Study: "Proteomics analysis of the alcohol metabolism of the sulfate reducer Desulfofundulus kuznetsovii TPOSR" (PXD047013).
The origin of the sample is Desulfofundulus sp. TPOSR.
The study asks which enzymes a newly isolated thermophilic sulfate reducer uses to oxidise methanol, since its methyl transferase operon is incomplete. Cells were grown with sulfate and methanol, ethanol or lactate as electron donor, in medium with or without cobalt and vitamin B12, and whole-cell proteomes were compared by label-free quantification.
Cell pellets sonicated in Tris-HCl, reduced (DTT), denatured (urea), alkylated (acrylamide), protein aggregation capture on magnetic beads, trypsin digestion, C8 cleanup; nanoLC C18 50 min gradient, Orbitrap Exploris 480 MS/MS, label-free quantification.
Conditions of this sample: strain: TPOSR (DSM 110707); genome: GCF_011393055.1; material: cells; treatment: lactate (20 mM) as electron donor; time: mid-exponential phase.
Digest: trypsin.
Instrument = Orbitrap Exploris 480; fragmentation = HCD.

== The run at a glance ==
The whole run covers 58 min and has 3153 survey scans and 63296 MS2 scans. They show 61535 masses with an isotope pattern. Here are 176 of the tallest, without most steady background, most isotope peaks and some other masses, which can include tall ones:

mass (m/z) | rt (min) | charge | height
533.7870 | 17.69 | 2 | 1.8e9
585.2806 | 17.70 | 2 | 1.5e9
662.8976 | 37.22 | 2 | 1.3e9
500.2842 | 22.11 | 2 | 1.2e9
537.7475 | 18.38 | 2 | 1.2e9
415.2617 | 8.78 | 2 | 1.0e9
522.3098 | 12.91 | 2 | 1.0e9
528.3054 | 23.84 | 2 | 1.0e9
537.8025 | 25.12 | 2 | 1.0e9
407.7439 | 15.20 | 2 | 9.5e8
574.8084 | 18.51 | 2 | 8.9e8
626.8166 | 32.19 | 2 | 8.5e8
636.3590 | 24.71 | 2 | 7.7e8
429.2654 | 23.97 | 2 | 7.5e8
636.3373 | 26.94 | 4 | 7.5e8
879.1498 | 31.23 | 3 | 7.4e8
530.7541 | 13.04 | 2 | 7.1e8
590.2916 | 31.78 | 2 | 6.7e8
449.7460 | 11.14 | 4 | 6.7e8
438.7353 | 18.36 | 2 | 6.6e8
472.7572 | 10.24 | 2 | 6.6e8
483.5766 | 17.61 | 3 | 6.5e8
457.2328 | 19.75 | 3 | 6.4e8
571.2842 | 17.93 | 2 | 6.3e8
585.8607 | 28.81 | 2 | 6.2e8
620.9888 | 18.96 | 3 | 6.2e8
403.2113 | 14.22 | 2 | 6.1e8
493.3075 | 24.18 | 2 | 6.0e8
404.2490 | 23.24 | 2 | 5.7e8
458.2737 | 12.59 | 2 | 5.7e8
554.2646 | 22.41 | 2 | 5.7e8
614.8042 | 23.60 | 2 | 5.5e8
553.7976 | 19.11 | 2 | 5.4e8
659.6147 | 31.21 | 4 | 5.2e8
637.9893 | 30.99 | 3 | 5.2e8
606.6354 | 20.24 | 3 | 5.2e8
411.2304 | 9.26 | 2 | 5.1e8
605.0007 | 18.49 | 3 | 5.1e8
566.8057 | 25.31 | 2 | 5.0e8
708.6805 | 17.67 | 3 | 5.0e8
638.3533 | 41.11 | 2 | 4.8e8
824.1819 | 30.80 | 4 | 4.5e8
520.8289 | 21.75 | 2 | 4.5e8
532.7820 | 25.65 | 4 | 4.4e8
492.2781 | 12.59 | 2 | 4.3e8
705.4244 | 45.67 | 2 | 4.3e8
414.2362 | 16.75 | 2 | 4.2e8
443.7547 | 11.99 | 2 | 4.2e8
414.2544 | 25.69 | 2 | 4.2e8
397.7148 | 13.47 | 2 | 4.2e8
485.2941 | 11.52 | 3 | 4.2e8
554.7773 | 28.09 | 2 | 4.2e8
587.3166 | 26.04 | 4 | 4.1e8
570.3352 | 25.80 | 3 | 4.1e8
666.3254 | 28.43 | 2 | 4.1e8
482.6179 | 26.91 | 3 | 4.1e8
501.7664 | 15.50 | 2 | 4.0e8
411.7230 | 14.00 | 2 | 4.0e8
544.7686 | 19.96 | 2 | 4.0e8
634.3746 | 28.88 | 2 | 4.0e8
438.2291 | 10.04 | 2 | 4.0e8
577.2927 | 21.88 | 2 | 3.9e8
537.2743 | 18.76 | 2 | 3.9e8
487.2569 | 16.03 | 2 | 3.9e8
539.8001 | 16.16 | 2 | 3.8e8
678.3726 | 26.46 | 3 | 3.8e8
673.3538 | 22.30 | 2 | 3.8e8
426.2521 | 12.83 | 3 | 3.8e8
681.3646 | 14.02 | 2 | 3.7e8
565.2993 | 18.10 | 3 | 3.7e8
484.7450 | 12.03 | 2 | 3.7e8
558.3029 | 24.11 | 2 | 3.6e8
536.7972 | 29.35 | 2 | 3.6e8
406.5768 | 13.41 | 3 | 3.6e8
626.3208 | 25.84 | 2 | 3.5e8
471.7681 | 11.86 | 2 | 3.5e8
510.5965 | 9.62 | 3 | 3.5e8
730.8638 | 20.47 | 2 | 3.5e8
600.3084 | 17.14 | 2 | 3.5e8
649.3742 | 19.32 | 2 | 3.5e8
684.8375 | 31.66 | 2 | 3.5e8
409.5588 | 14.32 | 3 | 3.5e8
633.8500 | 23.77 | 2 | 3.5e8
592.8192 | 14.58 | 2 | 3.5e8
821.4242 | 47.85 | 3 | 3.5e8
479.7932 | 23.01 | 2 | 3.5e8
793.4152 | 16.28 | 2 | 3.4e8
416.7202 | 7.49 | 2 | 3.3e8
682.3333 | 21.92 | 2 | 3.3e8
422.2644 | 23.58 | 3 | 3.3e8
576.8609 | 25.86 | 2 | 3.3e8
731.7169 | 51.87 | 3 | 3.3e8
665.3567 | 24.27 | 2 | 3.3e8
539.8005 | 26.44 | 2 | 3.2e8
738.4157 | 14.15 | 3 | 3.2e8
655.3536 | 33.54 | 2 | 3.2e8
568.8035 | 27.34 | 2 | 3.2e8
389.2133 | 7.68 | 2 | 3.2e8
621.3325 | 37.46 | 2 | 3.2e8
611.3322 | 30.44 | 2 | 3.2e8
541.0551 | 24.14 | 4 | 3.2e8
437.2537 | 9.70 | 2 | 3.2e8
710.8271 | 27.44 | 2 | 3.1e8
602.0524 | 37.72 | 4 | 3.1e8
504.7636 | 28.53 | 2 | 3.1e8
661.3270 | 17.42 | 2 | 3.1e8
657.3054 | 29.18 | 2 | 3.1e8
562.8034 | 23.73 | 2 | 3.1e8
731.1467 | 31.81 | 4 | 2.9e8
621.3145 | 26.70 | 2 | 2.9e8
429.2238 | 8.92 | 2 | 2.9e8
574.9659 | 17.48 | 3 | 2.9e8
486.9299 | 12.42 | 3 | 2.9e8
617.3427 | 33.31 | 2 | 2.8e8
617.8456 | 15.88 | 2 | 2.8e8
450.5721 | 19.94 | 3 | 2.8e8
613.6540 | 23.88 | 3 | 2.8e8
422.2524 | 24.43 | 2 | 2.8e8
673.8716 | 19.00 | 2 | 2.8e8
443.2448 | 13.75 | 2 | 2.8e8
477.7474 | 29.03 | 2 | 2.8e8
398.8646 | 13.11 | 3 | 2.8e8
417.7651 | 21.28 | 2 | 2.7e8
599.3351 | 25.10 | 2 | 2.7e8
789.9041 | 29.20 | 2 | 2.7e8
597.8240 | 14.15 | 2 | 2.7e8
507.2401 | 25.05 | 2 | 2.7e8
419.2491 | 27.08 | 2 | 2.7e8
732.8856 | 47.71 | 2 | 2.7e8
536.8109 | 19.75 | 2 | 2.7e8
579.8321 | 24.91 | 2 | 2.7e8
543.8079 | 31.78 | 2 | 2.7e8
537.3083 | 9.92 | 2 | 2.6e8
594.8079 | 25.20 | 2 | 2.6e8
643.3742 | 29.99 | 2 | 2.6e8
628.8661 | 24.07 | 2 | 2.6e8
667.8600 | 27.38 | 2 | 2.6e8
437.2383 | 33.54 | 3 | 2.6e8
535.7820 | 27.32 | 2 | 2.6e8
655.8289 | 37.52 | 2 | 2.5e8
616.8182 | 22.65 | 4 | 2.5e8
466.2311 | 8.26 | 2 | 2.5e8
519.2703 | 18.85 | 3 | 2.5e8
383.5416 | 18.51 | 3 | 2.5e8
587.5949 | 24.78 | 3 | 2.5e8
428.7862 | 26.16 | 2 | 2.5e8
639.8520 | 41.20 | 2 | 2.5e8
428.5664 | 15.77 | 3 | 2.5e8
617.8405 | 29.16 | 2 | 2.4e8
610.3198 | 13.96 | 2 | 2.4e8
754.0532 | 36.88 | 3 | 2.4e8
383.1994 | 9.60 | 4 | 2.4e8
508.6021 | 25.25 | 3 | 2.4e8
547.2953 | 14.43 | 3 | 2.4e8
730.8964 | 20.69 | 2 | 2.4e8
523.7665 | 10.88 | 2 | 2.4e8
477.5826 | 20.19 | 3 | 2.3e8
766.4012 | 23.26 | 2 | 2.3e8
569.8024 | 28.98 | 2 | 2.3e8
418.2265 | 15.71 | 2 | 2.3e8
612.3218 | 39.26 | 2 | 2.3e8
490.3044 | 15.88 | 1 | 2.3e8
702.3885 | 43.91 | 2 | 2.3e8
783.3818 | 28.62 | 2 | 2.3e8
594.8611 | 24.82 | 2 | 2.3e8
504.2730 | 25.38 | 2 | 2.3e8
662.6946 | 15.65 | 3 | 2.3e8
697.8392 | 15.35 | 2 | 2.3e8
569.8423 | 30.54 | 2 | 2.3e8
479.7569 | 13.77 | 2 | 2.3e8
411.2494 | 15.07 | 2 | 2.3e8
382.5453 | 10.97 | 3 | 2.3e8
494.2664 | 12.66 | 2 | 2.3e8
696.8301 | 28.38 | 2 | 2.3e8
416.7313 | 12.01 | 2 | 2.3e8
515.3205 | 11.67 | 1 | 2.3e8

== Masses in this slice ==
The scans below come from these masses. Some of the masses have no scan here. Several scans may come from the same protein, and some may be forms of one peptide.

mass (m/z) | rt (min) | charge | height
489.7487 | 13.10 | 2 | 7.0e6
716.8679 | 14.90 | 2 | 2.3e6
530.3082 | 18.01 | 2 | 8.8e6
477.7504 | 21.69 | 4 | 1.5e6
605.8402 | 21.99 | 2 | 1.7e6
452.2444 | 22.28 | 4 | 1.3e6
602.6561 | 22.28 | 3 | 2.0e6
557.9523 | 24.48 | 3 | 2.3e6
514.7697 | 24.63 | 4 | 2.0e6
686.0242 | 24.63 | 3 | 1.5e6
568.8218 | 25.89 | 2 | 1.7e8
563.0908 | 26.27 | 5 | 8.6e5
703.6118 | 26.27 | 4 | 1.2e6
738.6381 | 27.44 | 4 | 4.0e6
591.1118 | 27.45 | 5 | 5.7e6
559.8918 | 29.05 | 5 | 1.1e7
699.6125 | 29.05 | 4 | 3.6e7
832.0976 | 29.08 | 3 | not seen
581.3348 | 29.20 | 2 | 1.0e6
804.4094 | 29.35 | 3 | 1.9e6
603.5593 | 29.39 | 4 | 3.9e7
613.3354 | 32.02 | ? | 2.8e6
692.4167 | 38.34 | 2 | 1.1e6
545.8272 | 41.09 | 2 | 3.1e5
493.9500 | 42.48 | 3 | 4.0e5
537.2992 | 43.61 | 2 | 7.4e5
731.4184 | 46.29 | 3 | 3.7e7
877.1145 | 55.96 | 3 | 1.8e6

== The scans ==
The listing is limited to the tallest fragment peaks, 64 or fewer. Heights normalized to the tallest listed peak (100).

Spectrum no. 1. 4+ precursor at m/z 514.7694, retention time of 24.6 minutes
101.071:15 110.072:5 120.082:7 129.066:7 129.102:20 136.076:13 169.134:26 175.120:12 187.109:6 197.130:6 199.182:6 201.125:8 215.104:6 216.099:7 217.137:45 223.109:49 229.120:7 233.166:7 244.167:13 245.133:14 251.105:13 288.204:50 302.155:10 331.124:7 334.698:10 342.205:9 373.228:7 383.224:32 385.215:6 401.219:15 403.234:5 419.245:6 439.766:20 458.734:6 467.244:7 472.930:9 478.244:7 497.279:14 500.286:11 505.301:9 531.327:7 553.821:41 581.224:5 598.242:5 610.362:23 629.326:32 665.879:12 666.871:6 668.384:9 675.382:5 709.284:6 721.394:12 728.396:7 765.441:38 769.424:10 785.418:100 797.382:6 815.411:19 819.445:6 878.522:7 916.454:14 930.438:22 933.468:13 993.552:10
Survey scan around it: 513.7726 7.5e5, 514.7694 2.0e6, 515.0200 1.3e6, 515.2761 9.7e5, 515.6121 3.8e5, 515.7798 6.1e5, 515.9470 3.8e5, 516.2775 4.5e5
Candidates, best first:
#1 SYTNDQQILDLPHKDLR [confident, 99%]
From: Glyceraldehyde-3-phosphate dehydrogenase (SAMN02745219_00963, A0A1M6DLS5, Desulfofundulus thermosubterraneus)
Assignments:
mz,ion
175.120,y1
288.204,y2
403.234,y3
531.327,y4
668.384,y5
334.698,y5(2+)
765.441,y6
383.224,y6(2+)
878.522,y7
439.766,y7(2+)
993.552,y8
497.279,y8(2+)
553.821,y9(2+)
610.362,y10(2+)
251.105,b2
581.224,b5
709.284,b6
665.879,y11-NH3(2+)
223.109,a2
201.125,internal LD-CO
216.099,internal TN
229.120,internal LD
331.124,internal TND
342.205,internal ILD
478.244,internal PHKD
101.071,Q immonium
110.072,H immonium
136.076,Y immonium

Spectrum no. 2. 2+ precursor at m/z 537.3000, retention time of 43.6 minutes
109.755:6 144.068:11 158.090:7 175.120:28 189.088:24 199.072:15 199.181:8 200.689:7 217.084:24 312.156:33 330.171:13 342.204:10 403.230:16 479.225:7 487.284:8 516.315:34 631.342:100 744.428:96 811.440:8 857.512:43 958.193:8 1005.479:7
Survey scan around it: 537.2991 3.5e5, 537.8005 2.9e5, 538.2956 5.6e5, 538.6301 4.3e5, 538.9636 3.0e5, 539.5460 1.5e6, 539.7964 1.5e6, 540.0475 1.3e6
Candidates, best first:
#1 DTLLDILDR [confident, 99%]
From: ABC transporter ATP-binding protein (SAMN02745219_03426, A0A1M6MGD6, Desulfofundulus thermosubterraneus)
Assignments:
mz,ion
175.120,y1
403.230,y3
516.315,y4
631.342,y5
744.428,y6
857.512,y7
217.084,b2
330.171,b3
158.090,y1-NH3
199.072,b2-H2O
312.156,b3-H2O
189.088,a2
342.204,internal LLD

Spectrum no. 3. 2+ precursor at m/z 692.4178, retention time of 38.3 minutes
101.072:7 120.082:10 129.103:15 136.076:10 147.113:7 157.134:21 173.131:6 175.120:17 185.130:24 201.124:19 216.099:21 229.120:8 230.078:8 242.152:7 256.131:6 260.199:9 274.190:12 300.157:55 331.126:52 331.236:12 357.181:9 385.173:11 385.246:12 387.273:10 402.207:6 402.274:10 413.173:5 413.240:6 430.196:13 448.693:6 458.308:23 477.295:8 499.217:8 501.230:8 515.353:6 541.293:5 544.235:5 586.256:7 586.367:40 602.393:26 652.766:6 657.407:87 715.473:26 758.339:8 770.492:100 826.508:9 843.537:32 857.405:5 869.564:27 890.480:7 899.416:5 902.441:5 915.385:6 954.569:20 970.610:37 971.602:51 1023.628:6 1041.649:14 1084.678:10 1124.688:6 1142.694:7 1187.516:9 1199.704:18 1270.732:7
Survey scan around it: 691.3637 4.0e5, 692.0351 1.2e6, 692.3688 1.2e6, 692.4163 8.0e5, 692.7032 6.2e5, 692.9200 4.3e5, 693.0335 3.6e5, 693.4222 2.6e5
Candidates, best first:
#1 LADLQQLSLAALK [confident, 99%]
From: DUF106 domain-containing protein (SAMN02745219_00145, A0A1M6AH47, Desulfofundulus thermosubterraneus)
Assignments:
mz,ion
147.113,y1
260.199,y2
331.236,y3
402.274,y4
515.353,y5
602.393,y6
715.473,y7
843.537,y8
971.602,y9
1084.678,y10
1199.704,y11
1270.732,y12
185.130,b2
300.157,b3
413.240,b4
541.293,b5
129.103,y1-H2O
385.246,y4-NH3
826.508,y8-NH3
954.569,y9-NH3
477.295,y9-H2O(2+)
157.134,a2
357.181,internal DLQ
101.072,Q immonium
Probable second peptide in the scan: TNDVAGDGTTTATVLAQAIVR (3+), giving y1 175.120, b2 216.099, y2 274.190, b3 331.126, y3 387.273, b4 430.196, y4 458.308, b5 501.230, y5 586.367, y6 657.407, y7 770.492, y8 869.564, y9 970.610, y10 1041.649, y11 1142.694

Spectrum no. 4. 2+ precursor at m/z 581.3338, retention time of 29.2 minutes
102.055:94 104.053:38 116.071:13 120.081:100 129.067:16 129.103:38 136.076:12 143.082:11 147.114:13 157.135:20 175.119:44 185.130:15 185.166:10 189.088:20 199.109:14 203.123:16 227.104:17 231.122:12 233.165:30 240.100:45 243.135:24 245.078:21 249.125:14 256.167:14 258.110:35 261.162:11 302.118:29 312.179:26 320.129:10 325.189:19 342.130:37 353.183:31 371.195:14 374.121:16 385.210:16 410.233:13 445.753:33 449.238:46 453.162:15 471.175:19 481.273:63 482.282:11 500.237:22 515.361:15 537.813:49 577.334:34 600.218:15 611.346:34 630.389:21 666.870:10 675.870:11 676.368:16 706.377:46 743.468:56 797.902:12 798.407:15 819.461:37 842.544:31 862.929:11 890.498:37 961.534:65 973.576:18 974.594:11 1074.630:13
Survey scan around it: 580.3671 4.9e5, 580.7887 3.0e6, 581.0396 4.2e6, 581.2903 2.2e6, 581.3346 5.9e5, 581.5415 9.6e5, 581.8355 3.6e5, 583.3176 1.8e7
Candidates, best first:
#1 STMVIDGVLVK [confident, 99%]
From: Glyceraldehyde-3-phosphate dehydrogenase (SAMN02745219_00963, A0A1M6DLS5, Desulfofundulus thermosubterraneus)
Assignments:
mz,ion
147.114,y1
515.361,y5
630.389,y6
743.468,y7
842.544,y8
973.576,y9
1074.630,y10
537.813,y10(2+)
189.088,b2
320.129,b3
129.103,y1-H2O
302.118,b3-H2O
104.053,M immonium

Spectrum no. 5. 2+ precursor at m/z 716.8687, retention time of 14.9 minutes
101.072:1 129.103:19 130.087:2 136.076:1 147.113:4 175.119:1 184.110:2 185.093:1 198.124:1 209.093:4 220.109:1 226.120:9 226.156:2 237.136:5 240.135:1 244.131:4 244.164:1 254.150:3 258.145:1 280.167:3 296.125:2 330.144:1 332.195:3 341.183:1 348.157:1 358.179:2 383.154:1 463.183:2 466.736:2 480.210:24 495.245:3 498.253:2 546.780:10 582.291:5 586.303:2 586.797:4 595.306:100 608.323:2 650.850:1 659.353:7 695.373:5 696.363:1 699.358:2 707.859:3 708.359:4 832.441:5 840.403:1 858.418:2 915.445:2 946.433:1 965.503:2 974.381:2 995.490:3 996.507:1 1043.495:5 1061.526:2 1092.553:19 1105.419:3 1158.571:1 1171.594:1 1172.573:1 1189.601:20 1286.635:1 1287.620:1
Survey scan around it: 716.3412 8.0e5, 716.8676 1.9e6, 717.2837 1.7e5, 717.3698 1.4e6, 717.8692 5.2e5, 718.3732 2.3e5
Candidates, best first:
#1 DKPPYHLSYGQK [confident, 99%]
From: ABC transporter ATP-binding protein (SAMN02745219_03426, A0A1M6MGD6, Desulfofundulus thermosubterraneus)
Assignments:
mz,ion
147.113,y1
332.195,y3
582.291,y5
695.373,y6
832.441,y7
995.490,y8
498.253,y8(2+)
1092.553,y9
546.780,y9(2+)
1189.601,y10
595.306,y10(2+)
659.353,y11(2+)
244.131,b2
341.183,b3
1158.571,b10
1286.635,b11
129.103,y1-H2O
130.087,y1-NH3
258.145,y2-NH3
1171.594,y10-H2O
1172.573,y10-NH3
586.303,y10-H2O(2+)
586.797,y10-NH3(2+)
226.120,b2-H2O
707.859,precursor-H2O(2+)
708.359,precursor-NH3(2+)
226.156,internal KP
358.179,internal PPY
608.323,internal PPYHL
101.072,Q immonium
136.076,Y immonium

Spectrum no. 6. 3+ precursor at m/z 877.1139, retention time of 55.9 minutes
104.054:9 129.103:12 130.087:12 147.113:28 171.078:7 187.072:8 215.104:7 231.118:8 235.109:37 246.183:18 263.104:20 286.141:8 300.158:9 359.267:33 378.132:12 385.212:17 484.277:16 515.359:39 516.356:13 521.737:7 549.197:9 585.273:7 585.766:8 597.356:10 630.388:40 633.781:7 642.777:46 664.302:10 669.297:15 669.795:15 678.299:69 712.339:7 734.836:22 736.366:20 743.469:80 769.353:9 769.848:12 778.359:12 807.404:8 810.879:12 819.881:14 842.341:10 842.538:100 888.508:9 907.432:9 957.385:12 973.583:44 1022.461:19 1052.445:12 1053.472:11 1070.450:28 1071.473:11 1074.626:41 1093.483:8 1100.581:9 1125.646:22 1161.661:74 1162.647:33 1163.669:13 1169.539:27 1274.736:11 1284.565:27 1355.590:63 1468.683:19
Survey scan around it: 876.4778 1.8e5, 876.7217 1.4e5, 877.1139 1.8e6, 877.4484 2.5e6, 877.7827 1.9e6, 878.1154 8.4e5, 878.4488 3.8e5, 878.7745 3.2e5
Compared with scan 4, the neutral mass is about 1467.67 Da heavier. Shared peaks include that scan's y1, y5, y6, y7, y8, y9 and y10.
Candidates, best first:
#1 DFN[Deamidated]GNPHSSIVDALSTMVIDGVLVK [fairly confident, 95%]
From: Glyceraldehyde-3-phosphate dehydrogenase (SAMN02745219_00963, A0A1M6DLS5, Desulfofundulus thermosubterraneus)
Assignments:
mz,ion
147.113,y1
246.183,y2
359.267,y3
515.359,y5
630.388,y6
743.469,y7
842.538,y8
973.583,y9
1074.626,y10
1161.661,y11
1274.736,y12
263.104,b2
378.132,b3
549.197,b5
957.385,b9
1070.450,b10
1169.539,b11
585.273,b11(2+)
1284.565,b12
642.777,b12(2+)
1355.590,b13
678.299,b13(2+)
1468.683,b14
734.836,b14(2+)
778.359,b15(2+)
129.103,y1-H2O
130.087,y1-NH3
1052.445,b10-H2O
633.781,b12-H2O(2+)
669.297,b13-H2O(2+)
669.795,b13-NH3(2+)
769.353,b15-H2O(2+)
769.848,b15-NH3(2+)
819.881,b16-H2O(2+)
235.109,a2
187.072,internal DA
215.104,internal VD
231.118,internal MV
286.141,internal VDA
300.158,internal DAL
385.212,internal VIDG
104.054,M immonium

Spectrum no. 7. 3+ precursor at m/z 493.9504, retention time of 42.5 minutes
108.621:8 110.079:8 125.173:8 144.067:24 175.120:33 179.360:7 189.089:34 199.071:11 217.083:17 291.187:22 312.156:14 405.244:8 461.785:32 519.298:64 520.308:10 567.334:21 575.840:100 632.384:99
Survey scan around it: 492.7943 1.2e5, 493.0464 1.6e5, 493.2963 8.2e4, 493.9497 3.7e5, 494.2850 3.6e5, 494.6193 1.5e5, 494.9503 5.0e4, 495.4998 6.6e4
Candidates, best first:
#1 DTLLDILDRLHR [confident, 99%]
From: ABC transporter ATP-binding protein (SAMN02745219_03426, A0A1M6MGD6, Desulfofundulus thermosubterraneus)
Assignments:
mz,ion
175.120,y1
291.187,y4(2+)
405.244,y6(2+)
461.785,y7(2+)
519.298,y8(2+)
575.840,y9(2+)
632.384,y10(2+)
217.083,b2
567.334,y9-NH3(2+)
199.071,b2-H2O
312.156,b3-H2O
189.089,a2

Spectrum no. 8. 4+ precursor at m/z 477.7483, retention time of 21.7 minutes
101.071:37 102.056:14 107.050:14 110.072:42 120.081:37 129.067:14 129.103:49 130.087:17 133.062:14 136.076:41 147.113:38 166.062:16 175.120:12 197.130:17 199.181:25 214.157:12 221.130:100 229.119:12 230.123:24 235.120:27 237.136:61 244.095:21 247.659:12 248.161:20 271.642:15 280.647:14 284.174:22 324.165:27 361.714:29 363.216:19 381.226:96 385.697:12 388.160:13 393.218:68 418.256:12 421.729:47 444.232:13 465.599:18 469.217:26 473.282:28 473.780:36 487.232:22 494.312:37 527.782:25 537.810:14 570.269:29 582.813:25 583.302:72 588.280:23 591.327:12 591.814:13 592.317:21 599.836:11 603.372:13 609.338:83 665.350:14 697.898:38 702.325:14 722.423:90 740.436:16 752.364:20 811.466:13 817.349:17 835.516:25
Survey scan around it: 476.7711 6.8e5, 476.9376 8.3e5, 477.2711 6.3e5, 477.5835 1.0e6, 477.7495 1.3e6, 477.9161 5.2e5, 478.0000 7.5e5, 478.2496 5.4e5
Candidates, best first:
#1 VHSYTNDQQILDLPHK [confident, 99%]
From: Glyceraldehyde-3-phosphate dehydrogenase (SAMN02745219_00963, A0A1M6DLS5, Desulfofundulus thermosubterraneus)
Assignments:
mz,ion
147.113,y1
284.174,y2
381.226,y3
494.312,y4
247.659,y4(2+)
609.338,y5
722.423,y6
361.714,y6(2+)
835.516,y7
418.256,y7(2+)
237.136,b2
324.165,b3
487.232,b4
588.280,b5
702.325,b6
817.349,b7
129.103,y1-H2O
130.087,y1-NH3
363.216,y3-H2O
591.327,y5-H2O
592.317,y5-NH3
473.282,y8-H2O(2+)
537.810,y9-NH3(2+)
469.217,b4-H2O
570.269,b5-H2O
229.119,internal LD
235.120,internal PH
244.095,internal DQ
388.160,internal HSY
101.071,Q immonium
110.072,H immonium
136.076,Y immonium

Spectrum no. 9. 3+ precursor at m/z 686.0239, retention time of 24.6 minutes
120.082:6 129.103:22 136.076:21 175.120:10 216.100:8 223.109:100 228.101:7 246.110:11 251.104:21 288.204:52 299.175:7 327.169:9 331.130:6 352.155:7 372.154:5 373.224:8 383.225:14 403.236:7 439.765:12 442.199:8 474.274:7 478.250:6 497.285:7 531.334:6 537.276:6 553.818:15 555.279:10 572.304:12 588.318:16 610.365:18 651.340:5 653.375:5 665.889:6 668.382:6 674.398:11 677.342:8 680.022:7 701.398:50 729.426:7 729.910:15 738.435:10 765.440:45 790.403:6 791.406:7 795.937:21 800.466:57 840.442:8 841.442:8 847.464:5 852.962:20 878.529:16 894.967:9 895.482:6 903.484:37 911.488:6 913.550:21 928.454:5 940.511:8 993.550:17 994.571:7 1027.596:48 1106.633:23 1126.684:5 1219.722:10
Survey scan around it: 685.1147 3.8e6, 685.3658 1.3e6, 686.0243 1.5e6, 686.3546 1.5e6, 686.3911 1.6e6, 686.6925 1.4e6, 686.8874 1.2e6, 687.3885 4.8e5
Same neutral mass as scan 1, in a different charge state and at about the same time. Shared peaks include that scan's y6, y6(2+), y7, y7(2+), y8, y8(2+), y9(2+) and y10(2+).
Candidates, best first:
#1 SYTNDQQILDLPHKDLR [confident, 99%]
From: Glyceraldehyde-3-phosphate dehydrogenase (SAMN02745219_00963, A0A1M6DLS5, Desulfofundulus thermosubterraneus)
Assignments:
mz,ion
175.120,y1
288.204,y2
403.236,y3
531.334,y4
668.382,y5
765.440,y6
383.225,y6(2+)
878.529,y7
439.765,y7(2+)
993.550,y8
497.285,y8(2+)
1106.633,y9
553.818,y9(2+)
1219.722,y10
610.365,y10(2+)
674.398,y11(2+)
738.435,y12(2+)
795.937,y13(2+)
852.962,y14(2+)
903.484,y15(2+)
251.104,b2
352.155,b3
665.889,y11-NH3(2+)
729.426,y12-H2O(2+)
729.910,y12-NH3(2+)
894.967,y15-NH3(2+)
223.109,a2
680.022,precursor-H2O(3+)
216.100,internal TN
372.154,internal DQQ
136.076,Y immonium

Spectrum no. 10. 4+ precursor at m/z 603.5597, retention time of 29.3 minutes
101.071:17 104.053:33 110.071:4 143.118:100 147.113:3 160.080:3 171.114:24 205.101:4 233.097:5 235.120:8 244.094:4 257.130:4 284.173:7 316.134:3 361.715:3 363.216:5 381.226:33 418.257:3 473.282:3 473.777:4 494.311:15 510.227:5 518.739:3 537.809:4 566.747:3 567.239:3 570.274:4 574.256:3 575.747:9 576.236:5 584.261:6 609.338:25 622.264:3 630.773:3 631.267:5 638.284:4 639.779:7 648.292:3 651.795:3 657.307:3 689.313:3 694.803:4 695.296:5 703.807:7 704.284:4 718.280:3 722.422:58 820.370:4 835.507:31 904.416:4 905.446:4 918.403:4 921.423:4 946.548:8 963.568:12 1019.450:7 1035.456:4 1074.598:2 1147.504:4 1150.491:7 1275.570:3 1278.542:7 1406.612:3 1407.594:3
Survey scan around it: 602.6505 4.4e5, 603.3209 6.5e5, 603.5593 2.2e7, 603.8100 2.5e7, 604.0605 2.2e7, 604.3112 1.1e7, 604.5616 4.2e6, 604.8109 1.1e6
Against scan 8, this peptide measures about 503.25 Da heavier. Shared peaks include scan 8's y2, y3, y4, y5, y6, y6(2+), y7 and y7(2+).
Candidates, best first:
#1 GLMTTVHSYTNDQQILDLPHK [fairly confident, 90%]
From: Glyceraldehyde-3-phosphate dehydrogenase (SAMN02745219_00963, A0A1M6DLS5, Desulfofundulus thermosubterraneus)
Assignments:
mz,ion
147.113,y1
284.173,y2
381.226,y3
494.311,y4
609.338,y5
722.422,y6
361.715,y6(2+)
835.507,y7
418.257,y7(2+)
963.568,y8
171.114,b2
363.216,y3-H2O
946.548,y8-NH3
473.282,y8-H2O(2+)
473.777,y8-NH3(2+)
1074.598,y9-NH3
537.809,y9-NH3(2+)
651.795,b12-H2O(2+)
143.118,a2
205.101,internal MT-CO
233.097,internal MT
235.120,internal PH
244.094,internal DQ
101.071,Q immonium
104.053,M immonium
110.071,H immonium

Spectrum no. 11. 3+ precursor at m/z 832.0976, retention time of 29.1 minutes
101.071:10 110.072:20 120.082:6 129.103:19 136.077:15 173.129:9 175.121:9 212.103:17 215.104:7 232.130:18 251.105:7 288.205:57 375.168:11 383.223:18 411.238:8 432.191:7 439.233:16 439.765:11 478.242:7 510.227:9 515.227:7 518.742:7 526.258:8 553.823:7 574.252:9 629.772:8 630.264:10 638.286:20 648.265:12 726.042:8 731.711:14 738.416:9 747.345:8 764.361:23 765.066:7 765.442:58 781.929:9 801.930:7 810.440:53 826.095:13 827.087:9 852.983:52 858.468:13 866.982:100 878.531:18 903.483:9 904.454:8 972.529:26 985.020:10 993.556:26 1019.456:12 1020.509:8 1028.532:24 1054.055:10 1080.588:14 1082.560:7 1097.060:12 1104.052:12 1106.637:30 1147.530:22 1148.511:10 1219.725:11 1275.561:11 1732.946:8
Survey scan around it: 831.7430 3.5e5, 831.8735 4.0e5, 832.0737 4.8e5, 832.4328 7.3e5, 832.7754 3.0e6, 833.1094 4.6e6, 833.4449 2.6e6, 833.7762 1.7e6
Compared with scan 9, the neutral mass is about 438.22 Da heavier. Shared peaks include that scan's y6(2+), y7, y7(2+), y8, y9, y9(2+), y10 and y15(2+).
Candidates, best first:
#1 TTVHSYTNDQQILDLPHKDLR [confident, 99%]
From: Glyceraldehyde-3-phosphate dehydrogenase (SAMN02745219_00963, A0A1M6DLS5, Desulfofundulus thermosubterraneus)
Assignments:
mz,ion
175.121,y1
288.205,y2
765.442,y6
383.223,y6(2+)
878.531,y7
439.765,y7(2+)
993.556,y8
1106.637,y9
553.823,y9(2+)
1219.725,y10
738.416,y12(2+)
903.483,y15(2+)
985.020,y16(2+)
1028.532,y17(2+)
1097.060,y18(2+)
731.711,y18(3+)
439.233,b4
526.258,b5
1019.456,b9
510.227,b9(2+)
574.252,b10(2+)
1275.561,b11
638.286,b11(2+)
1104.052,b19(2+)
629.772,b11-NH3(2+)
411.238,a4
826.095,precursor-H2O(3+)
251.105,internal SY
478.242,internal PHKD
101.071,Q immonium
110.072,H immonium
136.077,Y immonium

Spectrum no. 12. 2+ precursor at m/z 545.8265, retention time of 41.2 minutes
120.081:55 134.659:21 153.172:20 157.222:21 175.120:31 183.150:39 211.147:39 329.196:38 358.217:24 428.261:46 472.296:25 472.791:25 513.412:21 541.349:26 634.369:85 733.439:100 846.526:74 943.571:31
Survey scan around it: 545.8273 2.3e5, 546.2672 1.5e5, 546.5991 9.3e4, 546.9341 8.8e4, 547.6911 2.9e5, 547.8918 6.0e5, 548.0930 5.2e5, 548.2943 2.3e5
Candidates, best first:
#1 FPLVAQIFR [confident, 99%]
From: ABC transporter ATP-binding protein (SAMN02745219_03426, A0A1M6MGD6, Desulfofundulus thermosubterraneus)
Assignments:
mz,ion
175.120,y1
634.369,y5
733.439,y6
846.526,y7
943.571,y8
472.296,y8(2+)
358.217,b3
183.150,internal PL-CO
211.147,internal PL
120.081,F immonium

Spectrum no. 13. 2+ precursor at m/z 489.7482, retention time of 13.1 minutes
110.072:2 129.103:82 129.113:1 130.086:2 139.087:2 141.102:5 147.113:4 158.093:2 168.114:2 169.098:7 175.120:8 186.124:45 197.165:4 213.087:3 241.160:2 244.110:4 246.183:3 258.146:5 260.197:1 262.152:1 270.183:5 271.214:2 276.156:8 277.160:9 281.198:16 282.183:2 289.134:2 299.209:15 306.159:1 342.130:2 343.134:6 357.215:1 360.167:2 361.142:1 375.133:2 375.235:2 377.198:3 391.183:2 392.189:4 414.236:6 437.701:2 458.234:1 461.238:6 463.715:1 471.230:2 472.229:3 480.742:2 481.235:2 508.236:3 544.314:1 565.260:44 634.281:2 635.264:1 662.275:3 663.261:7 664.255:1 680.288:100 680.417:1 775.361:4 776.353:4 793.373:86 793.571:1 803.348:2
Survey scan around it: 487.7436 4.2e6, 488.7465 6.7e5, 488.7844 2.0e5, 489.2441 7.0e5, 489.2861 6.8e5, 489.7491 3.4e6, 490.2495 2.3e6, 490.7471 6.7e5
Candidates, best first:
#1 GKLN[Deamidated]GMAMR [confident, 99%]
From: Glyceraldehyde-3-phosphate dehydrogenase (SAMN02745219_00963, A0A1M6DLS5, Desulfofundulus thermosubterraneus)
Assignments:
mz,ion
175.120,y1
306.159,y2
377.198,y3
508.236,y4
565.260,y5
680.288,y6
793.373,y7
461.238,y8(2+)
186.124,b2
299.209,b3
414.236,b4
158.093,y1-NH3
289.134,y2-NH3
360.167,y3-NH3
663.261,y6-NH3
776.353,y7-NH3
168.114,b2-H2O
169.098,b2-NH3
281.198,b3-H2O
282.183,b3-NH3
271.214,a3
480.742,precursor-H2O(2+)
481.235,precursor-NH3(2+)
357.215,internal KLN[Deamidated]
375.133,internal N[Deamidated]GMA
129.113,R immonium

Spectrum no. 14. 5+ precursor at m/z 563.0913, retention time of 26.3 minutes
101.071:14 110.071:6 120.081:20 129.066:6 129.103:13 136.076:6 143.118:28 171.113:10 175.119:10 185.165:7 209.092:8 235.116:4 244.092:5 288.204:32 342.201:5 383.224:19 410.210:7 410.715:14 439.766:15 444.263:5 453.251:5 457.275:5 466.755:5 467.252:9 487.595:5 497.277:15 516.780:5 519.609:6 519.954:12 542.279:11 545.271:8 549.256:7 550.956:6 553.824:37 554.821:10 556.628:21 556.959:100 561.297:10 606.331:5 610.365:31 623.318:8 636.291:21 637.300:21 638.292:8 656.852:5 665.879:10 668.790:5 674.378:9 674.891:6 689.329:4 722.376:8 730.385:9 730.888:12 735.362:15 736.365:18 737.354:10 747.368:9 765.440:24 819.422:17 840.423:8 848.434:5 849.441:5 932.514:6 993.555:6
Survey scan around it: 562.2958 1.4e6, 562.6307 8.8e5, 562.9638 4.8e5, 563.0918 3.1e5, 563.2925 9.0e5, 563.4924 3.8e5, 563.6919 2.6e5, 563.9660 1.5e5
Compared with scan 11, the neutral mass is about 317.15 Da heavier. The peaks in common include scan 11's y1, y2, y6, y6(2+), y7(2+), y8 and y9(2+). Shifted by that mass, divided by the ion's charge: that scan's b9(2+) to 668.790 (b12(2+) here).
Candidates, best first:
#1 GLM[Oxidation]TTVHSYTNDQQILDLPHKDLR [fairly confident, 90%]
From: Glyceraldehyde-3-phosphate dehydrogenase (SAMN02745219_00963, A0A1M6DLS5, Desulfofundulus thermosubterraneus)
Assignments:
mz,ion
175.119,y1
288.204,y2
765.440,y6
383.224,y6(2+)
439.766,y7(2+)
993.555,y8
497.277,y8(2+)
553.824,y9(2+)
610.365,y10(2+)
171.113,b2
668.790,b12(2+)
665.879,y11-NH3(2+)
143.118,a2
342.201,internal ILD
101.071,Q immonium
110.071,H immonium
136.076,Y immonium

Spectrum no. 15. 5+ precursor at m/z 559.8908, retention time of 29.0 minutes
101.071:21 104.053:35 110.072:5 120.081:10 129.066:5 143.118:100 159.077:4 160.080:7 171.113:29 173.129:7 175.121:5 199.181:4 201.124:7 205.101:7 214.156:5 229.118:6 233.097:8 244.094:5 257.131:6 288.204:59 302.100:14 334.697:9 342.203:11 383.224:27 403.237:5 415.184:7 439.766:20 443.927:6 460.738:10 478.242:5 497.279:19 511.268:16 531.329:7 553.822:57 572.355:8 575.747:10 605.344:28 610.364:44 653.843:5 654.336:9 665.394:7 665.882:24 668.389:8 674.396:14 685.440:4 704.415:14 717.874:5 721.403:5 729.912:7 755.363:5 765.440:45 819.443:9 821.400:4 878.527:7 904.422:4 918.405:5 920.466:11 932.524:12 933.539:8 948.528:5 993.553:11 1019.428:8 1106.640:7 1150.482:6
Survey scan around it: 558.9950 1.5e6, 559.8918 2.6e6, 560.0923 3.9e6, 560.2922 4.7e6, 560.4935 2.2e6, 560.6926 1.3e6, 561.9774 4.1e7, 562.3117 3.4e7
Relative to scan 14, the neutral mass is about 16.00 Da lighter. The peaks in common include that scan's y2, y6, y6(2+), y7(2+), y8, y8(2+), y9(2+) and y10(2+).
Candidates, best first:
#1 GLMTTVHSYTNDQQILDLPHKDLR [confident, 99%]
From: Glyceraldehyde-3-phosphate dehydrogenase (SAMN02745219_00963, A0A1M6DLS5, Desulfofundulus thermosubterraneus)
Assignments:
mz,ion
175.121,y1
288.204,y2
403.237,y3
531.329,y4
668.389,y5
334.697,y5(2+)
765.440,y6
383.224,y6(2+)
878.527,y7
439.766,y7(2+)
993.553,y8
497.279,y8(2+)
1106.640,y9
553.822,y9(2+)
610.364,y10(2+)
674.396,y11(2+)
171.113,b2
665.394,y11-H2O(2+)
665.882,y11-NH3(2+)
729.912,y12-NH3(2+)
143.118,a2
173.129,internal TV-CO
201.124,internal TV
205.101,internal MT-CO
229.118,internal LD
233.097,internal MT
244.094,internal DQ
342.203,internal ILD
478.242,internal PHKD
101.071,Q immonium
104.053,M immonium
110.072,H immonium

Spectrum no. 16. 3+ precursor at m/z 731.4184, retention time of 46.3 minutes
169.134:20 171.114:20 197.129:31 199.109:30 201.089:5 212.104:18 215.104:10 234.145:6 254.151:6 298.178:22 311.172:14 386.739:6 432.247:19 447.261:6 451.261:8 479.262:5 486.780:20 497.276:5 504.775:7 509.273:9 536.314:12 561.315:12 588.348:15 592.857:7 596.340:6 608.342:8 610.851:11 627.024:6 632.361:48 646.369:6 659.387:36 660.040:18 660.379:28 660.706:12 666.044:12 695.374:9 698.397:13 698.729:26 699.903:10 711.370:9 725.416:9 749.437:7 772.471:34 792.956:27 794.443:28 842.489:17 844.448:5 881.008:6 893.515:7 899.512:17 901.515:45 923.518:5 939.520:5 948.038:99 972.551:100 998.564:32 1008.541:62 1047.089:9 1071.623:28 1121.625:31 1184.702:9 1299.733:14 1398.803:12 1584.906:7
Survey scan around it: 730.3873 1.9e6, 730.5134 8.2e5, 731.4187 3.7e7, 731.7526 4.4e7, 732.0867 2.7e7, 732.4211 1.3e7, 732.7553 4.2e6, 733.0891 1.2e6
Candidates, best first:
#1 VPTPNVSVVDLVAELARPTSK [confident, 99%]
From: Glyceraldehyde-3-phosphate dehydrogenase (SAMN02745219_00963, A0A1M6DLS5, Desulfofundulus thermosubterraneus)
Assignments:
mz,ion
234.145,y2
432.247,y4
588.348,y5
659.387,y6
772.471,y7
386.739,y7(2+)
901.515,y8
451.261,y8(2+)
972.551,y9
486.780,y9(2+)
1071.623,y10
536.314,y10(2+)
1184.702,y11
592.857,y11(2+)
1299.733,y12
1398.803,y13
699.903,y13(2+)
749.437,y14(2+)
1584.906,y15
792.956,y15(2+)
842.489,y16(2+)
899.512,y17(2+)
948.038,y18(2+)
632.361,y18(3+)
998.564,y19(2+)
666.044,y19(3+)
1047.089,y20(2+)
698.397,y20(3+)
197.129,b2
298.178,b3
509.273,b5
608.342,b6
695.374,b7
794.443,b8
893.515,b9
1008.541,b10
1121.625,b11
881.008,b17(2+)
939.520,y18-NH3(2+)
169.134,a2
725.416,precursor-H2O(3+)
171.114,internal VA
199.109,internal PT
201.089,internal AE
212.104,internal PN
215.104,internal VD
311.172,internal PNV
497.276,internal PNVSV
596.340,internal PNVSVV
698.729,y20(3+) 13C

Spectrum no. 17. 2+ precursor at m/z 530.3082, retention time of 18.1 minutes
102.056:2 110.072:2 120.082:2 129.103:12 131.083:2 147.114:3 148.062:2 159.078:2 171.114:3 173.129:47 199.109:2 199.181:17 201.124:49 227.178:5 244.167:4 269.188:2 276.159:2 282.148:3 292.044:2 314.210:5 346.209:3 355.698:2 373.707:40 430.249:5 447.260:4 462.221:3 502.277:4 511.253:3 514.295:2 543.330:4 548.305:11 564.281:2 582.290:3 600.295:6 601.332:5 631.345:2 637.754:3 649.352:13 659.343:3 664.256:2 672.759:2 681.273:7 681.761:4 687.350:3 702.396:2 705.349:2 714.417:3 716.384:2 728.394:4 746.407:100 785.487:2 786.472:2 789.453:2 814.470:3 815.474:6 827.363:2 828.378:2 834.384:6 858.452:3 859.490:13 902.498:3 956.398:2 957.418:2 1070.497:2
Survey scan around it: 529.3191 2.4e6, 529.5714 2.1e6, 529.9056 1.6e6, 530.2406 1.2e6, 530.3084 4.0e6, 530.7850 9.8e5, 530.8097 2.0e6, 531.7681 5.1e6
Candidates, best first:
#1 SIIPTTTGAAK [confident, 99%]
From: Glyceraldehyde-3-phosphate dehydrogenase (SAMN02745219_00963, A0A1M6DLS5, Desulfofundulus thermosubterraneus)
Assignments:
mz,ion
147.114,y1
346.209,y4
447.260,y5
548.305,y6
649.352,y7
746.407,y8
373.707,y8(2+)
859.490,y9
430.249,y9(2+)
201.124,b2
314.210,b3
129.103,y1-H2O
631.345,y7-H2O
728.394,y8-H2O
173.129,a2
131.083,internal TG-CO
159.078,internal TG
171.114,internal PT-CO
199.109,internal PT
199.181,internal II-CO
227.178,internal II

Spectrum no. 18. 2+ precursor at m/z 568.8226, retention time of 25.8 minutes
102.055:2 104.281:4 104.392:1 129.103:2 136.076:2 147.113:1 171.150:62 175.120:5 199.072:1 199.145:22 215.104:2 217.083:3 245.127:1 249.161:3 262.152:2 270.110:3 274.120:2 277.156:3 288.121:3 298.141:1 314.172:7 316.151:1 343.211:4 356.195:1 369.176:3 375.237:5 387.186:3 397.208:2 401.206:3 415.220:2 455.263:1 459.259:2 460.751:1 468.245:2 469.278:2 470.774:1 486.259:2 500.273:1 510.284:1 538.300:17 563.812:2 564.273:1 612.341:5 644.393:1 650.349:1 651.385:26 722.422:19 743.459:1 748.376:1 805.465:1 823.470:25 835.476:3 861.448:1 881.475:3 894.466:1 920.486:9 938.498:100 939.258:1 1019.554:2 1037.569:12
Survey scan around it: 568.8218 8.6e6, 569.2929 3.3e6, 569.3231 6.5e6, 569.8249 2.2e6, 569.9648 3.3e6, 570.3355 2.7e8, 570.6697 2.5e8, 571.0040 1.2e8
Candidates, best first:
#1 VVDTALYLSR [confident, 99%]
From: Glyceraldehyde-3-phosphate dehydrogenase (SAMN02745219_00963, A0A1M6DLS5, Desulfofundulus thermosubterraneus)
Assignments:
mz,ion
175.120,y1
262.152,y2
375.237,y3
538.300,y4
651.385,y5
722.422,y6
823.470,y7
938.498,y8
1037.569,y9
199.145,b2
314.172,b3
415.220,b4
486.259,b5
245.127,y2-NH3
805.465,y7-H2O
920.486,y8-H2O
460.751,y8-H2O(2+)
1019.554,y9-H2O
510.284,y9-H2O(2+)
397.208,b4-H2O
468.245,b5-H2O
171.150,a2
199.072,internal DT-H2O
215.104,internal VD
217.083,internal DT
249.161,internal LY-CO
270.110,internal DTA-H2O
277.156,internal LY
288.121,internal DTA
298.141,internal VDT-H2O
316.151,internal VDT
387.186,internal VDTA
401.206,internal DTAL
136.076,Y immonium

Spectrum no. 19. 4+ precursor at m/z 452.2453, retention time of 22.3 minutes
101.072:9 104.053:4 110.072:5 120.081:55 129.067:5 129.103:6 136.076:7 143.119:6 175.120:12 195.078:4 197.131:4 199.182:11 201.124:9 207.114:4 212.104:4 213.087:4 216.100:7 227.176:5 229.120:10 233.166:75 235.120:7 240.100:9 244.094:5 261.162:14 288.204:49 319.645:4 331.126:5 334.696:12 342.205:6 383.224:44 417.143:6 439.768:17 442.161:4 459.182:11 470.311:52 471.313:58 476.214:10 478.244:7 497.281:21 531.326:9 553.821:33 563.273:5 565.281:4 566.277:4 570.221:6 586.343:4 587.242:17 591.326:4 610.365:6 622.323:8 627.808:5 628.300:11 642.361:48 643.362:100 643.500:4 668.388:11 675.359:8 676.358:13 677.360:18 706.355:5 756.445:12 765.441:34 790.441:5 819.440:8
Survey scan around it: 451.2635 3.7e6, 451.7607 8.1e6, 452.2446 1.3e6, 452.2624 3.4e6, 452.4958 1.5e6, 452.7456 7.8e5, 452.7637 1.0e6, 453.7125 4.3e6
Relative to scan 1, this peptide measures about 250.10 Da lighter. The peaks in common include that scan's y5, y5(2+), y6, y6(2+), y7(2+), y8(2+), y9(2+) and y10(2+). Shifted by that mass: scan 1's b5 to 331.126 (b3 here), b6 to 459.182 (b4 here).
Candidates, best first:
#1 TNDQQILDLPHKDLR [confident, 99%]
From: Glyceraldehyde-3-phosphate dehydrogenase (SAMN02745219_00963, A0A1M6DLS5, Desulfofundulus thermosubterraneus)
Assignments:
mz,ion
175.120,y1
288.204,y2
531.326,y4
668.388,y5
334.696,y5(2+)
765.441,y6
383.224,y6(2+)
439.768,y7(2+)
497.281,y8(2+)
553.821,y9(2+)
610.365,y10(2+)
216.100,b2
331.126,b3
459.182,b4
587.242,b5
442.161,b4-NH3
570.221,b5-NH3
342.205,internal ILD
478.244,internal PHKD
591.326,internal PHKDL
101.072,Q immonium
110.072,H immonium

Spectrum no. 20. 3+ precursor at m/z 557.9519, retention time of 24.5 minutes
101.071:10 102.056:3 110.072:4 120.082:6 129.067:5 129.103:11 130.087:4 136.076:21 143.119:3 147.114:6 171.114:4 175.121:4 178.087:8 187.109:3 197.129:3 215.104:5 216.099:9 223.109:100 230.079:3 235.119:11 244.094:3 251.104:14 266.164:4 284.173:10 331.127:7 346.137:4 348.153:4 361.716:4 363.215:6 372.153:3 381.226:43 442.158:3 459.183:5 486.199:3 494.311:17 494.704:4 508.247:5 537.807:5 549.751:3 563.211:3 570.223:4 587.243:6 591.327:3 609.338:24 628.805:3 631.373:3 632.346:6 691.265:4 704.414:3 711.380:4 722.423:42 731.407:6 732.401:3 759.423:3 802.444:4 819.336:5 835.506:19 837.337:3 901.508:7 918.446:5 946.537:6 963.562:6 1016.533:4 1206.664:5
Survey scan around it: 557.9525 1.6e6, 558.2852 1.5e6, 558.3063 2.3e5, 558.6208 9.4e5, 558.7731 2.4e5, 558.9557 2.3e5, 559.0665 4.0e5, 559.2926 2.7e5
Compared with scan 8, this peptide measures about 236.13 Da lighter. Shared peaks include that scan's y1, y2, y3, y4, y5, y6, y6(2+) and y7. Moved by the same mass: scan 8's b4 to 251.104 (b2 here).
Candidates, best first:
#1 SYTNDQQILDLPHK [confident, 99%]
From: Glyceraldehyde-3-phosphate dehydrogenase (SAMN02745219_00963, A0A1M6DLS5, Desulfofundulus thermosubterraneus)
Assignments:
mz,ion
147.114,y1
284.173,y2
381.226,y3
494.311,y4
609.338,y5
722.423,y6
361.716,y6(2+)
835.506,y7
963.562,y8
1206.664,y10
711.380,y12(2+)
251.104,b2
837.337,b7
129.103,y1-H2O
130.087,y1-NH3
266.164,y2-H2O
363.215,y3-H2O
591.327,y5-H2O
704.414,y6-H2O
946.537,y8-NH3
537.807,y9-NH3(2+)
563.211,b5-H2O
691.265,b6-H2O
819.336,b7-H2O
223.109,a2
216.099,internal TN
230.079,internal ND
235.119,internal PH
244.094,internal DQ
331.127,internal TND
372.153,internal DQQ
459.183,internal TNDQ
486.199,internal NDQQ
101.071,Q immonium
110.072,H immonium
136.076,Y immonium

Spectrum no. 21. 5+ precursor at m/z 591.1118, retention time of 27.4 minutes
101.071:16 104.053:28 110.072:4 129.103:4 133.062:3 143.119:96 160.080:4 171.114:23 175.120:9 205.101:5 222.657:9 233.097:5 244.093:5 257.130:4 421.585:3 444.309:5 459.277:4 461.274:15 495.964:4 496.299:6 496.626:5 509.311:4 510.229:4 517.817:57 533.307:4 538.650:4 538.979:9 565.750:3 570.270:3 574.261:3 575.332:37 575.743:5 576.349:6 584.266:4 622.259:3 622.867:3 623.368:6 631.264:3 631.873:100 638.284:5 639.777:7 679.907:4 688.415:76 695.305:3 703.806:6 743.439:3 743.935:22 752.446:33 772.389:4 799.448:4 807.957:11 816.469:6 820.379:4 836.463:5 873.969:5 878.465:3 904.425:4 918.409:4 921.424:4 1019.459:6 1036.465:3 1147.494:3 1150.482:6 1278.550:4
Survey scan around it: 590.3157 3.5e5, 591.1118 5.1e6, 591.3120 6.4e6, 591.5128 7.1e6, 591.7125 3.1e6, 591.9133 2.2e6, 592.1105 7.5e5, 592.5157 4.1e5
Relative to scan 15, the neutral mass is about 156.11 Da heavier. Recurring here: scan 15's b2 and y1. Moved by the same mass, divided by the ion's charge: that scan's y2 to 444.309 (y3 here), y6(2+) to 461.274 (y7(2+) here), y7(2+) to 517.817 (y8(2+) here), y8(2+) to 575.332 (y9(2+) here), y9(2+) to 631.873 (y10(2+) here).
Candidates, best first:
#1 GLMTTVHSYTNDQQILDLPHKDLRR [fairly confident, 90%]
From: Glyceraldehyde-3-phosphate dehydrogenase (SAMN02745219_00963, A0A1M6DLS5, Desulfofundulus thermosubterraneus)
Assignments:
mz,ion
175.120,y1
444.309,y3
222.657,y3(2+)
461.274,y7(2+)
517.817,y8(2+)
575.332,y9(2+)
631.873,y10(2+)
421.585,y10(3+)
688.415,y11(2+)
459.277,y11(3+)
752.446,y12(2+)
816.469,y13(2+)
171.114,b2
622.867,y10-H2O(2+)
679.907,y11-NH3(2+)
743.439,y12-H2O(2+)
743.935,y12-NH3(2+)
807.957,y13-NH3(2+)
143.119,a2
205.101,internal MT-CO
233.097,internal MT
244.093,internal DQ
101.071,Q immonium
104.053,M immonium
110.072,H immonium

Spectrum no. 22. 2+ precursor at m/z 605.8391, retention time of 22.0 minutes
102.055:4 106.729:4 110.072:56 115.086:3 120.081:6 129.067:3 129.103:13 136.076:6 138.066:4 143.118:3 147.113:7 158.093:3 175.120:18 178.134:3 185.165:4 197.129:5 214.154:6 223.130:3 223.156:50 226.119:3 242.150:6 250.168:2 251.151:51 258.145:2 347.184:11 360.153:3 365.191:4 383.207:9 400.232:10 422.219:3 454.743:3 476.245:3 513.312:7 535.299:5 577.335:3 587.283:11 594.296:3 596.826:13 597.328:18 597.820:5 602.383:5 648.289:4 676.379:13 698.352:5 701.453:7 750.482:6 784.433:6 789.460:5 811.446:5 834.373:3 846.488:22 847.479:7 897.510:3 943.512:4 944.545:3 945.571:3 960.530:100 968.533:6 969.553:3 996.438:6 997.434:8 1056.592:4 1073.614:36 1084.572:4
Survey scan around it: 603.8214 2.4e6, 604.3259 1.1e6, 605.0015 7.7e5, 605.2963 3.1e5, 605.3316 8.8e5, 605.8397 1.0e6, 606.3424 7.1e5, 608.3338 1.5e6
Candidates, best first:
#1 HLNGLYLPQR [confident, 99%]
From: ABC transporter ATP-binding protein (SAMN02745219_03426, A0A1M6MGD6, Desulfofundulus thermosubterraneus)
Assignments:
mz,ion
175.120,y1
400.232,y3
513.312,y4
676.379,y5
789.460,y6
846.488,y7
960.530,y8
1073.614,y9
251.151,b2
365.191,b3
422.219,b4
535.299,b5
811.446,b7
158.093,y1-NH3
383.207,y3-NH3
943.512,y8-NH3
1056.592,y9-NH3
347.184,b3-H2O
223.156,a2
596.826,precursor-H2O(2+)
597.328,precursor-NH3(2+)
226.119,internal PQ
110.072,H immonium
136.076,Y immonium

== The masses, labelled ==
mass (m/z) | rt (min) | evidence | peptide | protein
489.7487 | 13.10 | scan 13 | GKLN[Deamidated]GMAMR | Glyceraldehyde-3-phosphate dehydrogenase (A0A1M6DLS5)
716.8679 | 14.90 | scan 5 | DKPPYHLSYGQK | ABC transporter ATP-binding protein (A0A1M6MGD6)
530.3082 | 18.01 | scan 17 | SIIPTTTGAAK | Glyceraldehyde-3-phosphate dehydrogenase (A0A1M6DLS5)
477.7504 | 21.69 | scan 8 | VHSYTNDQQILDLPHK | Glyceraldehyde-3-phosphate dehydrogenase (A0A1M6DLS5)
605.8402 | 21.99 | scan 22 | HLNGLYLPQR | ABC transporter ATP-binding protein (A0A1M6MGD6)
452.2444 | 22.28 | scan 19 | TNDQQILDLPHKDLR | Glyceraldehyde-3-phosphate dehydrogenase (A0A1M6DLS5)
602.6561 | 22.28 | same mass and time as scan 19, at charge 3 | TNDQQILDLPHKDLR | Glyceraldehyde-3-phosphate dehydrogenase (A0A1M6DLS5)
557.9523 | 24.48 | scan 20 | SYTNDQQILDLPHK | Glyceraldehyde-3-phosphate dehydrogenase (A0A1M6DLS5)
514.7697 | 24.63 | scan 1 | SYTNDQQILDLPHKDLR | Glyceraldehyde-3-phosphate dehydrogenase (A0A1M6DLS5)
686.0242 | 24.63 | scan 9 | SYTNDQQILDLPHKDLR | Glyceraldehyde-3-phosphate dehydrogenase (A0A1M6DLS5)
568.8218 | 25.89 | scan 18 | VVDTALYLSR | Glyceraldehyde-3-phosphate dehydrogenase (A0A1M6DLS5)
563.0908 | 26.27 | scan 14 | GLM[Oxidation]TTVHSYTNDQQILDLPHKDLR | Glyceraldehyde-3-phosphate dehydrogenase (A0A1M6DLS5)
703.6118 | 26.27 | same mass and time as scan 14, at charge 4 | GLM[Oxidation]TTVHSYTNDQQILDLPHKDLR | Glyceraldehyde-3-phosphate dehydrogenase (A0A1M6DLS5)
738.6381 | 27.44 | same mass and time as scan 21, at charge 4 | GLMTTVHSYTNDQQILDLPHKDLRR | Glyceraldehyde-3-phosphate dehydrogenase (A0A1M6DLS5)
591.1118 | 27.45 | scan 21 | GLMTTVHSYTNDQQILDLPHKDLRR | Glyceraldehyde-3-phosphate dehydrogenase (A0A1M6DLS5)
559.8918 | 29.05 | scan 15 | GLMTTVHSYTNDQQILDLPHKDLR | Glyceraldehyde-3-phosphate dehydrogenase (A0A1M6DLS5)
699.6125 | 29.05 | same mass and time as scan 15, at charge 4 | GLMTTVHSYTNDQQILDLPHKDLR | Glyceraldehyde-3-phosphate dehydrogenase (A0A1M6DLS5)
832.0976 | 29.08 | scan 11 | TTVHSYTNDQQILDLPHKDLR | Glyceraldehyde-3-phosphate dehydrogenase (A0A1M6DLS5)
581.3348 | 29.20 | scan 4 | STMVIDGVLVK | Glyceraldehyde-3-phosphate dehydrogenase (A0A1M6DLS5)
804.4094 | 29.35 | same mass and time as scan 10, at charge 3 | GLMTTVHSYTNDQQILDLPHK | Glyceraldehyde-3-phosphate dehydrogenase (A0A1M6DLS5)
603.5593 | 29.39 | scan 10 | GLMTTVHSYTNDQQILDLPHK | Glyceraldehyde-3-phosphate dehydrogenase (A0A1M6DLS5)
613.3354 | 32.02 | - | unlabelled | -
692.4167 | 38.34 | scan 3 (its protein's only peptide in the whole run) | LADLQQLSLAALK | DUF106 domain-containing protein (A0A1M6AH47) (rests on one peptide)
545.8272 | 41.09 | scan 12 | FPLVAQIFR | ABC transporter ATP-binding protein (A0A1M6MGD6)
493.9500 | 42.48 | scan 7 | DTLLDILDRLHR | ABC transporter ATP-binding protein (A0A1M6MGD6)
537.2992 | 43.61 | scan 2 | DTLLDILDR | ABC transporter ATP-binding protein (A0A1M6MGD6)
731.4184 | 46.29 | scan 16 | VPTPNVSVVDLVAELARPTSK | Glyceraldehyde-3-phosphate dehydrogenase (A0A1M6DLS5)
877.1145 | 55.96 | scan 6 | DFN[Deamidated]GNPHSSIVDALSTMVIDGVLVK | Glyceraldehyde-3-phosphate dehydrogenase (A0A1M6DLS5)

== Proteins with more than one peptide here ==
- Scans 1, 4, 6, 8, 9, 10, 11, 13, 14, 15, 16, 17, 18, 19, 20 and 21: 14 peptides of Glyceraldehyde-3-phosphate dehydrogenase (SAMN02745219_00963, A0A1M6DLS5, Desulfofundulus thermosubterraneus). These scans cover residues 173-197, 204-214, 225-254, 284-308 and 323-332 of its 335 residues.
- Scans 2, 5, 7, 12 and 22: 5 peptides of ABC transporter ATP-binding protein (SAMN02745219_03426, A0A1M6MGD6, Desulfofundulus thermosubterraneus). These scans cover residues 50-59, 133-144, 175-186 and 238-246 of its 276 residues.